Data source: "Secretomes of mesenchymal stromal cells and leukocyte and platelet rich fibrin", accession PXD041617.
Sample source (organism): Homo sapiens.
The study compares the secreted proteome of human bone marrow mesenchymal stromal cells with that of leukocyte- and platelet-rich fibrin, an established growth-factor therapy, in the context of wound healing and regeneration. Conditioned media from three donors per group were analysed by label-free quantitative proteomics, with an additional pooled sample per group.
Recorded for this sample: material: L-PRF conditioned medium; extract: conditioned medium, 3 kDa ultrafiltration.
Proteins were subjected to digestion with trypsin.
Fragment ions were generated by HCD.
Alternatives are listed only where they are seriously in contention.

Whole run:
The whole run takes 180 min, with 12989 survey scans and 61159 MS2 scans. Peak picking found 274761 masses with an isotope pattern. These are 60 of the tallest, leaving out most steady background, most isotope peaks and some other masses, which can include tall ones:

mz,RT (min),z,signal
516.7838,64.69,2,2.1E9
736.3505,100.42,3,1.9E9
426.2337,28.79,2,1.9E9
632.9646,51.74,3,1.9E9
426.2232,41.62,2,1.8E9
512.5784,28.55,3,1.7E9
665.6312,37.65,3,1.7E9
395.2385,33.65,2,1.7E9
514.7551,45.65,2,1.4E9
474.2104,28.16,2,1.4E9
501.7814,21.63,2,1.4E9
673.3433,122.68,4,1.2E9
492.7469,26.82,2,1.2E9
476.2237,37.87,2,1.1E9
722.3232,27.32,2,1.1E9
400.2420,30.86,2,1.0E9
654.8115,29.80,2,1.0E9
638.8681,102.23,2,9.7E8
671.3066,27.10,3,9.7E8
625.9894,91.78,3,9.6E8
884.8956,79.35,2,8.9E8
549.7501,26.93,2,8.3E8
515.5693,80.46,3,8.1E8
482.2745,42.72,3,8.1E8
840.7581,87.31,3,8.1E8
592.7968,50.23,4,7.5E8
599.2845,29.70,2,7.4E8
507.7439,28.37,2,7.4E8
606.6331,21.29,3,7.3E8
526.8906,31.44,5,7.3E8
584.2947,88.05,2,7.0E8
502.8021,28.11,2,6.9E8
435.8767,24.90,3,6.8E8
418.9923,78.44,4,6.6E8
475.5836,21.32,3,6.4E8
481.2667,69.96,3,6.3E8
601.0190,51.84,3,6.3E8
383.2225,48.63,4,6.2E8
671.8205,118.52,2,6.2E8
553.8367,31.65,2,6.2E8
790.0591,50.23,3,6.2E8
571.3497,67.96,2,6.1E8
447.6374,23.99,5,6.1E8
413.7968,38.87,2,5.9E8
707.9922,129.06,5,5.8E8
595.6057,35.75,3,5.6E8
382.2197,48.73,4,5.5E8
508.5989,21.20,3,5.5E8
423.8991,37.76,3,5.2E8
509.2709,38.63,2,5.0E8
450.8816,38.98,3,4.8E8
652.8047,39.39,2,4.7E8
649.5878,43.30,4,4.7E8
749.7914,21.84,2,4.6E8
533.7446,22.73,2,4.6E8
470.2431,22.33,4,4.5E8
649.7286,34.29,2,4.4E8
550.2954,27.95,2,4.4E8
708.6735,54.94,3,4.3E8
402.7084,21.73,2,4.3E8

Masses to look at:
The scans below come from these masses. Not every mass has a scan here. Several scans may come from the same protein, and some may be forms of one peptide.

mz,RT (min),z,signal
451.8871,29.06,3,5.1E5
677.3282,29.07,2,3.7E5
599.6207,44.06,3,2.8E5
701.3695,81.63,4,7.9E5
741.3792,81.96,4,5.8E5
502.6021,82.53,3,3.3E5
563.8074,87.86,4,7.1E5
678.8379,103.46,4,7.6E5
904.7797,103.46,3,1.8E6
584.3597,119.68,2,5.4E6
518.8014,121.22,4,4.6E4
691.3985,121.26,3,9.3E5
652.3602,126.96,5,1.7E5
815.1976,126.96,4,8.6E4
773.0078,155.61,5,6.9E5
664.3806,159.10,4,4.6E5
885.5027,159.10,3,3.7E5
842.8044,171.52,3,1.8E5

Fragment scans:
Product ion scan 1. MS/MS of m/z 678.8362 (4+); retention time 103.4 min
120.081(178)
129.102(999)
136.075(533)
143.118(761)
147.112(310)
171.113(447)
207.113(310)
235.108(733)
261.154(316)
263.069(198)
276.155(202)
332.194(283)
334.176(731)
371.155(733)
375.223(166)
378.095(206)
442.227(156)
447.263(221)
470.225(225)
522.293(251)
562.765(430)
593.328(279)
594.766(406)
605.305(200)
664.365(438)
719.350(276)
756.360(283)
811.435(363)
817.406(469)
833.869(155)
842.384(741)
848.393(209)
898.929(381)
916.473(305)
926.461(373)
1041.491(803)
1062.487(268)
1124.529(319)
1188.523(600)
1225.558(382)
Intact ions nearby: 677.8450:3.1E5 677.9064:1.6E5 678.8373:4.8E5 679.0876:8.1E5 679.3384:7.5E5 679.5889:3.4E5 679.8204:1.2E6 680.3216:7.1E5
Peak assignments: 129.102 y1-H2O | 136.075 immonium Y | 143.118 AV-CO internal | 147.112 y1 | 171.113 AV internal | 207.113 a2 | 235.108 b2 | 261.154 y2 | 332.194 y3 | 334.176 b3 | 371.155 PTGD internal | 447.263 b4 | 470.225 PTGDV internal | 605.305 y5 | 719.350 y6 | 756.360 y13^2 | 817.406 b8 | 833.869 y15-NH3^2 | 842.384 y15^2 | 848.393 y7 | 898.929 y16^2 | 916.473 b9 | 1062.487 y9 | 1124.529 y21-H2O^2 | 1225.558 y10
What it could be:
1. YAVLPTGDVIGDSAKYDVENC[Carbamidomethyl]LANK 99%

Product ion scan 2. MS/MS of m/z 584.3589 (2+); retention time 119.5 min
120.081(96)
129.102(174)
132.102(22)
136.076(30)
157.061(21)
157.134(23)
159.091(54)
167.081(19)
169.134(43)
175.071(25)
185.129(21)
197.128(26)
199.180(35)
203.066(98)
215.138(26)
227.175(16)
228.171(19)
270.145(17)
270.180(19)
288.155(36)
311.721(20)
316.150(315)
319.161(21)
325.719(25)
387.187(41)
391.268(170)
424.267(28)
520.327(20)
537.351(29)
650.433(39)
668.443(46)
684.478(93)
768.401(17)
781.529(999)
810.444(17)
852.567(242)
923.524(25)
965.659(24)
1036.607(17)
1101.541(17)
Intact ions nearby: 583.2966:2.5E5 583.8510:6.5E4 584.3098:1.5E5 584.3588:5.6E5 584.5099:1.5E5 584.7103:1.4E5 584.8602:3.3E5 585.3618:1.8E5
Peak assignments: 132.102 y1 | 157.134 IA-CO internal | 169.134 PV-CO internal | 175.071 a2 | 185.129 IA internal | 197.128 PV internal | 203.066 b2 | 227.175 y2-H2O | 288.155 a3 | 316.150 b3 | 387.187 b4 | 391.268 y7^2 | 424.267 PVAR internal | 537.351 PVARL internal | 650.433 PVARLL internal | 684.478 y6 | 781.529 y7 | 810.444 b8 | 852.567 y8 | 923.524 b9 | 965.659 y9 | 1036.607 b10
What it could be:
1. SDIAPVARLLI 99%

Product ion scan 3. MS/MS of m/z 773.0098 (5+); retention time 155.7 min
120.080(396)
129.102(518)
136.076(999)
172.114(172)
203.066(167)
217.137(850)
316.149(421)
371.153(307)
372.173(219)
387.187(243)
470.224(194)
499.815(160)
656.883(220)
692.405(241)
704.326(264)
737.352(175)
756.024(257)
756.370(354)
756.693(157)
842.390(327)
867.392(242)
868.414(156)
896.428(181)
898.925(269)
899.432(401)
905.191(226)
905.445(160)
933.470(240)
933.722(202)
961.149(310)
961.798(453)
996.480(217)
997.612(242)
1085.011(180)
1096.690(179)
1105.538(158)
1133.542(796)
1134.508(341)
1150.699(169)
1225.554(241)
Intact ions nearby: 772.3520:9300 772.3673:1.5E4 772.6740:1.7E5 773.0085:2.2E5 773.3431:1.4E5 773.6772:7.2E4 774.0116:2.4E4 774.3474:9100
Compared with scan 1, this peptide measures about 1148.70 Da heavier. The peaks in common include scan 1's y10, y13^2, y15^2 and y16^2.
Peak assignments: 129.102 y1-H2O | 136.076 immonium Y | 203.066 b2 | 316.149 b3 | 387.187 b4 | 470.224 PTGDV internal | 656.883 b12^2 | 692.405 b13^2 | 704.326 y12-NH3^2 | 756.024 y21^3 | 756.370 y13^2 | 842.390 y15^2 | 898.925 y16^2 | 899.432 y16^2 isotope | 1085.011 y20^2 | 1133.542 y21^2 | 1225.554 y10
What it could be:
1. SDIAPVARLLIYAVLPTGDVIGDSAKYDVENC[Carbamidomethyl]LANK 90%

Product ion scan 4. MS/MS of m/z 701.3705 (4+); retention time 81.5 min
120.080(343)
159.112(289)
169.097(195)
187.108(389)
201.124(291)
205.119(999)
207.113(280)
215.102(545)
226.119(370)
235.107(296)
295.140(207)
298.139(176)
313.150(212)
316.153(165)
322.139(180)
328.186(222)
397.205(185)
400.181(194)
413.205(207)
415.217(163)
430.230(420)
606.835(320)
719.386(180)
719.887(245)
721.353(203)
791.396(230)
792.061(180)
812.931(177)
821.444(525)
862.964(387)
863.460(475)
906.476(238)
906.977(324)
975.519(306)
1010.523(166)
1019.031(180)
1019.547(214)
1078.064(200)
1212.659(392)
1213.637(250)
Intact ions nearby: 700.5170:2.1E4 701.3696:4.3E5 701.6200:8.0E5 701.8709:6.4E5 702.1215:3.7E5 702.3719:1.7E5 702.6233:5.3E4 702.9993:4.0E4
Peak assignments: 120.080 immonium F | 169.097 PA internal | 187.108 a2 | 201.124 LS internal | 205.119 y2 | 207.113 SF-CO internal | 215.102 b2 | 226.119 PQ internal | 235.107 SF internal | 295.140 PSQ-H2O internal | 313.150 PSQ internal | 316.153 y3-NH3 | 322.139 SFS internal | 328.186 b3 | 397.205 b4-H2O | 400.181 SPSQ internal | 413.205 y4-NH3 | 415.217 b4 | 430.230 y4 | 812.931 y16-NH3^2 | 821.444 y16^2 | 863.460 y25^3
What it could be:
1. VDLSFSPSQSLPASHAHLRVTAAPQSV 60%

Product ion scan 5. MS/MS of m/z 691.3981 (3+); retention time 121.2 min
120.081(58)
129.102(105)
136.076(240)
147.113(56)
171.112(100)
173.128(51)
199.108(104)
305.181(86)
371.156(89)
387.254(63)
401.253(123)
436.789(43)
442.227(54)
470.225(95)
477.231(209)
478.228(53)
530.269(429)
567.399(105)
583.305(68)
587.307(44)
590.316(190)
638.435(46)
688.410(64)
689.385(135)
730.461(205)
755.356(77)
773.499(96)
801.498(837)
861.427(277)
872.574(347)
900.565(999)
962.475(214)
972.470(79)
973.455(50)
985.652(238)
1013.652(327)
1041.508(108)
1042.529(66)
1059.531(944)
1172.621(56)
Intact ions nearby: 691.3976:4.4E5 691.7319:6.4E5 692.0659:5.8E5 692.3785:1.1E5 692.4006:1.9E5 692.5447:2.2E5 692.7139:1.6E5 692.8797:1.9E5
Peak assignments: 129.102 y1-H2O | 136.076 immonium Y | 147.113 y1 | 171.112 AV internal | 199.108 PT internal | 305.181 y3 | 371.156 PTGD internal | 401.253 b7^2 | 470.225 PTGDV internal | 477.231 y5 | 530.269 y11^2 | 567.399 b5 | 583.305 PTGDVI internal | 590.316 y6 | 689.385 y7 | 730.461 b6 | 773.499 a7 | 801.498 b7 | 861.427 y9 | 872.574 a8 | 900.565 b8 | 962.475 y10 | 985.652 a9 | 1013.652 b9 | 1059.531 y11 | 1172.621 y12
What it could be:
1. ARLLIYAVLPTGDVIGDSAK 99%

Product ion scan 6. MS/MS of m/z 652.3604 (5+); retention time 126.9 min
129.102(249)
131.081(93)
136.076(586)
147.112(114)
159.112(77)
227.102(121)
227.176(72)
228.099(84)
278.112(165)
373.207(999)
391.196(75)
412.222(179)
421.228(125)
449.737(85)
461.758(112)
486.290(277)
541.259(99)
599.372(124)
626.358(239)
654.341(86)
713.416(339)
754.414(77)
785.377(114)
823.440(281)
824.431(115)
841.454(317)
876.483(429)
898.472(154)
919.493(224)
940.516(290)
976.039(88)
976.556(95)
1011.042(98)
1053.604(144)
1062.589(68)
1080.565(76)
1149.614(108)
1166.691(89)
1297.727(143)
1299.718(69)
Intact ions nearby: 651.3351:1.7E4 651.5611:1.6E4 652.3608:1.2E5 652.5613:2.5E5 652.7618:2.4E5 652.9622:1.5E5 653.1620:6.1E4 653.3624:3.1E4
Peak assignments: 129.102 y1-H2O | 136.076 immonium Y | 147.112 y1 | 227.102 PE internal | 227.176 LL internal | 278.112 YN internal | 373.207 y3 | 391.196 YNL internal | 412.222 b8-H2O^2 | 421.228 b8^2 | 461.758 b9-H2O^2 | 486.290 y4 | 599.372 y5 | 626.358 b6 | 654.341 y12^2 | 713.416 y6 | 754.414 b7 | 823.440 b8-H2O | 824.431 b8-NH3 | 841.454 b8 | 876.483 y7 | 919.493 b17^2 | 940.516 b9 | 976.039 b18^2 | 1011.042 b19-NH3^2 | 1053.604 b10 | 1062.589 y9 | 1149.614 y10 | 1166.691 b11 | 1297.727 b12
What it could be:
1. ALRAVDQSVLLMKPDAELSASSVYNLLPEK 90%

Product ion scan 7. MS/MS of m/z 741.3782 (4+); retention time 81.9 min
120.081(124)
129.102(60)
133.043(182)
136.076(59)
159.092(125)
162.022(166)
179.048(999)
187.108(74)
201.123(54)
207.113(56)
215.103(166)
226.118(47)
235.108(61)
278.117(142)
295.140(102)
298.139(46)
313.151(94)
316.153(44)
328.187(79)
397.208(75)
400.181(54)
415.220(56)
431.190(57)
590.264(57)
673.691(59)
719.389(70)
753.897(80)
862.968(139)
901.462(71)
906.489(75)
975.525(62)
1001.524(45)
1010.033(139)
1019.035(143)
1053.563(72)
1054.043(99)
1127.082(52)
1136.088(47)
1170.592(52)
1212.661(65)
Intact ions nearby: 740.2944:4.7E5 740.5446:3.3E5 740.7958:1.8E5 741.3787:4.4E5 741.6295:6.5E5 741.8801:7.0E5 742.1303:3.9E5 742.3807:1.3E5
Peak assignments: 120.081 immonium F | 133.043 immonium C(cam) | 179.048 y1 | 187.108 a2 | 201.123 LS internal | 207.113 SF-CO internal | 215.103 b2 | 226.118 PQ internal | 235.108 SF internal | 278.117 y2 | 295.140 PSQ-H2O internal | 298.139 DLS-H2O internal | 313.151 PSQ internal | 316.153 DLS internal | 328.187 b3 | 397.208 b4-H2O | 400.181 SPSQ internal | 415.220 b4 | 590.264 y5 | 901.462 y17^2 | 1001.524 y19^2
What it could be:
1. VDLSFSPSQSLPASHAHLRVTAAPQSVC[Carbamidomethyl] 90%

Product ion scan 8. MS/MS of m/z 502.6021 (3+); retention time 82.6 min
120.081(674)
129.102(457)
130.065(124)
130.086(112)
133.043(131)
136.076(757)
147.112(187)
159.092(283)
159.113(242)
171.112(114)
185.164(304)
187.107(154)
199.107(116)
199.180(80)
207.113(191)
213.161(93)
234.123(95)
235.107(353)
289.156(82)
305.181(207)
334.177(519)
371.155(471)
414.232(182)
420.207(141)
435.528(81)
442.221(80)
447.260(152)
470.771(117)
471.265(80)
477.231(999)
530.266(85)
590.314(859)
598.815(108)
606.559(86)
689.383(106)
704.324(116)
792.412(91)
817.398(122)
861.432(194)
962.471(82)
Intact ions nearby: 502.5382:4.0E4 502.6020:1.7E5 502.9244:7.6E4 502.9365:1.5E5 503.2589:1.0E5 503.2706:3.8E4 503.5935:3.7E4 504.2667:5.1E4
Relative to scan 5, this peptide measures about 566.39 Da lighter. Shared peaks include scan 5's y1, y3, y5, y6, y7, y9, y10 and y11^2. Moved by the same mass: scan 5's b7 to 235.107 (b2 here), b8 to 334.177 (b3 here), b9 to 447.260 (b4 here).
Peak assignments: 129.102 y1-H2O | 130.086 y1-NH3 | 136.076 immonium Y | 147.112 y1 | 171.112 AV internal | 185.164 VL-CO internal | 199.107 PT internal | 207.113 a2 | 213.161 VL internal | 235.107 b2 | 305.181 y3 | 334.177 b3 | 371.155 PTGD internal | 420.207 y4 | 447.260 b4 | 477.231 y5 | 530.266 y11^2 | 590.314 y6 | 689.383 y7 | 817.398 b8 | 861.432 y9 | 962.471 y10
What it could be:
1. YAVLPTGDVIGDSAK 99%

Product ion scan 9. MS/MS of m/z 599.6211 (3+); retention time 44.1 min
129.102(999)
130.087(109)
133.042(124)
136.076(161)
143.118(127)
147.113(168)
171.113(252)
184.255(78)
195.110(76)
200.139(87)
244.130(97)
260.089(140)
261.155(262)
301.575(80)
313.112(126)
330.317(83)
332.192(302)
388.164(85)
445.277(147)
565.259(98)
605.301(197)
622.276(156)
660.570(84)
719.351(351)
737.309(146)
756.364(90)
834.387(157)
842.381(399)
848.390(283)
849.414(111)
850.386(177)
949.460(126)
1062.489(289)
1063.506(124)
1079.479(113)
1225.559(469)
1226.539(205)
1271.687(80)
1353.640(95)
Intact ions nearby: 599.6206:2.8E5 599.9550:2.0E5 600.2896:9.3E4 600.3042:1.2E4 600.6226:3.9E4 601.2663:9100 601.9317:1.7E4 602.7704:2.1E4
Against scan 1, the neutral mass is about 915.47 Da lighter. The peaks in common include that scan's y3, y5, y6, y7, y9, y10, y13^2 and y15^2.
Peak assignments: 129.102 y1-H2O | 130.087 y1-NH3 | 133.042 immonium C(cam) | 136.076 immonium Y | 143.118 a2 | 147.113 y1 | 171.113 b2 | 200.139 AK internal | 244.130 y2-NH3 | 260.089 GDS internal | 261.155 y2 | 332.192 y3 | 388.164 NC[Carbamidomethyl]L internal | 445.277 y4 | 605.301 y5 | 719.351 y6 | 756.364 y13^2 | 842.381 y15^2 | 848.390 y7 | 850.386 b8 | 949.460 b9 | 1062.489 y9 | 1225.559 y10 | 1353.640 y11
What it could be:
1. IGDSAKYDVENC[Carbamidomethyl]LANK 99%

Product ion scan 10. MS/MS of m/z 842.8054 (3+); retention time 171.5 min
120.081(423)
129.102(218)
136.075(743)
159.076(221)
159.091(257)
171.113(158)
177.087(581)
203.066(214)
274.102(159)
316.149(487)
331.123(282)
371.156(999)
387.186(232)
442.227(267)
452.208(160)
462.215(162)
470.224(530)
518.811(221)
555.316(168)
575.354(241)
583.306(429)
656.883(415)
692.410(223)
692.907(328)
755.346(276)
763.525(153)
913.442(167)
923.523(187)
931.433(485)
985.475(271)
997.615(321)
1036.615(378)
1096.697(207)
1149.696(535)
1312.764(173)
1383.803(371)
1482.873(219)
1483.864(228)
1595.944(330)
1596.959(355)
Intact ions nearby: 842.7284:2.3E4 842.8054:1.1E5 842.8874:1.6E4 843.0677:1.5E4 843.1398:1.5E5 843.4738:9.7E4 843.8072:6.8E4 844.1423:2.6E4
Against scan 3, this peptide measures about 1334.62 Da lighter. Recurring here: that scan's b2, b3, b4, b12^2 and b13^2.
Peak assignments: 136.075 immonium Y | 159.076 y2-H2O | 171.113 VA internal | 177.087 y2 | 203.066 b2 | 274.102 y3-H2O | 316.149 b3 | 331.123 y4-H2O | 371.156 PTGD internal | 387.186 b4 | 462.215 y5 | 470.224 PTGDV internal | 518.811 b10^2 | 555.316 a6 | 575.354 b11^2 | 583.306 b6 | 656.883 b12^2 | 692.410 b13^2 | 692.907 b13^2 isotope | 923.523 b9 | 931.433 y10 | 1036.615 b10 | 1149.696 b11 | 1312.764 b12 | 1383.803 b13 | 1482.873 b14 | 1483.864 b14 isotope | 1595.944 b15 | 1596.959 b15 isotope
What it could be:
1. SDIAPVARLLIYAVLPTGDVIGDSA 90%

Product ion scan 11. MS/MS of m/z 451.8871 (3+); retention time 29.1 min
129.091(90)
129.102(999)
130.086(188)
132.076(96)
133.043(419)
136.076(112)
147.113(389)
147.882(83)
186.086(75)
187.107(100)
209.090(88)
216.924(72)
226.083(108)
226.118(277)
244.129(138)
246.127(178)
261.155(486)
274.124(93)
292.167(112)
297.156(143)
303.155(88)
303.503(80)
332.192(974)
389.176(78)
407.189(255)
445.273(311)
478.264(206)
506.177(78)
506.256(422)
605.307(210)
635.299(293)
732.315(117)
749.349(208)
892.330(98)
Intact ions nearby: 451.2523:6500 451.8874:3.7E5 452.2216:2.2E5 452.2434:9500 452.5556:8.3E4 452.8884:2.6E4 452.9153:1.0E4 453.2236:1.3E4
Compared with scan 9, this peptide measures about 443.20 Da lighter. Recurring here: scan 9's y1, y2, y3, y4 and y5. Shifted by that mass: scan 9's b8 to 407.189 (b3 here), b9 to 506.256 (b4 here).
Peak assignments: 129.102 y1-H2O | 130.086 y1-NH3 | 133.043 immonium C(cam) | 136.076 immonium Y | 147.113 y1 | 186.086 AN internal | 244.129 y2-NH3 | 246.127 C[Carbamidomethyl]L-CO internal | 261.155 y2 | 274.124 C[Carbamidomethyl]L internal | 292.167 b2 | 303.155 y5^2 | 332.192 y3 | 389.176 b3-H2O | 407.189 b3 | 445.273 y4 | 478.264 a4 | 506.256 b4 | 605.307 y5 | 635.299 b5 | 732.315 b6-NH3 | 749.349 b6
What it could be:
1. KYDVENC[Carbamidomethyl]LANK 99%

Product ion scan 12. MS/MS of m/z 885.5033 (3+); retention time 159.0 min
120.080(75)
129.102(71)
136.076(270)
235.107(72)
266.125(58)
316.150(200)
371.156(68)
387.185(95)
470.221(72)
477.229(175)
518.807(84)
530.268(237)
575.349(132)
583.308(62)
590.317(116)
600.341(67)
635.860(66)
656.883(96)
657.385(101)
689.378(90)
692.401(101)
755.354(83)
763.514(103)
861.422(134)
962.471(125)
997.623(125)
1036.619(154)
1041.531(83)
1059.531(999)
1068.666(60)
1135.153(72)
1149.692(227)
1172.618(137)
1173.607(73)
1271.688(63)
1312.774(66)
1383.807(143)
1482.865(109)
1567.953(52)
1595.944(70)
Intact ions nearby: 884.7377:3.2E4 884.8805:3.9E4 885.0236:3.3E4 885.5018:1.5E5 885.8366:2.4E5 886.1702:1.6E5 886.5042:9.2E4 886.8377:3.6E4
Relative to scan 10, the neutral mass is about 128.09 Da heavier. The peaks in common include scan 10's b11, b11^2, b12, b12^2, b13, b13^2, b14 and b15. Moved by the same mass: that scan's y5 to 590.317 (y6 here), y10 to 1059.531 (y11 here).
Peak assignments: 129.102 y1-H2O | 136.076 immonium Y | 235.107 YA internal | 316.150 b3 | 371.156 PTGD internal | 387.185 b4 | 470.221 PTGDV internal | 477.229 y5 | 518.807 b10^2 | 530.268 y11^2 | 575.349 b11^2 | 583.308 b6 | 590.317 y6 | 656.883 b12^2 | 657.385 b12^2 isotope | 689.378 y7 | 692.401 b13^2 | 861.422 y9 | 962.471 y10 | 1036.619 b10 | 1041.531 y11-H2O | 1059.531 y11 | 1149.692 b11 | 1172.618 y12 | 1271.688 y13 | 1312.774 b12 | 1383.807 b13 | 1482.865 b14 | 1567.953 a15 | 1595.944 b15
What it could be:
1. SDIAPVARLLIYAVLPTGDVIGDSAK 99%

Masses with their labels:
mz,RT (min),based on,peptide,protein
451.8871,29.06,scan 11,KYDVENC[Carbamidomethyl]LANK,A2M
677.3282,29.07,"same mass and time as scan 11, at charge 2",KYDVENC[Carbamidomethyl]LANK,A2M
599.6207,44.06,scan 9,IGDSAKYDVENC[Carbamidomethyl]LANK,A2M
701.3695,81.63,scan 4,VDLSFSPSQSLPASHAHLRVTAAPQSV (uncertain),"A2M, if the peptide is right"
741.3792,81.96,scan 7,VDLSFSPSQSLPASHAHLRVTAAPQSVC[Carbamidomethyl],A2M
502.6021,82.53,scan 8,YAVLPTGDVIGDSAK,A2M
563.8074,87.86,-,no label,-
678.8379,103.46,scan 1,YAVLPTGDVIGDSAKYDVENC[Carbamidomethyl]LANK,A2M
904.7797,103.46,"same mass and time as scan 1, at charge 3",YAVLPTGDVIGDSAKYDVENC[Carbamidomethyl]LANK,A2M
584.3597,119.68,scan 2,SDIAPVARLLI,A2M
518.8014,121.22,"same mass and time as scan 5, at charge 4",ARLLIYAVLPTGDVIGDSAK,A2M
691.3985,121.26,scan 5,ARLLIYAVLPTGDVIGDSAK,A2M
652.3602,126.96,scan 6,ALRAVDQSVLLMKPDAELSASSVYNLLPEK,A2M
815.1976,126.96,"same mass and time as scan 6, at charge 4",ALRAVDQSVLLMKPDAELSASSVYNLLPEK,A2M
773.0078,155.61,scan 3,SDIAPVARLLIYAVLPTGDVIGDSAKYDVENC[Carbamidomethyl]LANK,A2M
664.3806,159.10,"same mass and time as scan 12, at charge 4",SDIAPVARLLIYAVLPTGDVIGDSAK,A2M
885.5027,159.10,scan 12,SDIAPVARLLIYAVLPTGDVIGDSAK,A2M
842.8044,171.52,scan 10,SDIAPVARLLIYAVLPTGDVIGDSA,A2M

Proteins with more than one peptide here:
- Scans 1, 2, 3, 5, 6, 7, 8, 9, 10, 11 and 12: 11 peptides of Alpha-2-macroglobulin (A2M, P01023). These scans cover residues 532-625 of its 1474 residues. Scan 4 may belong here too.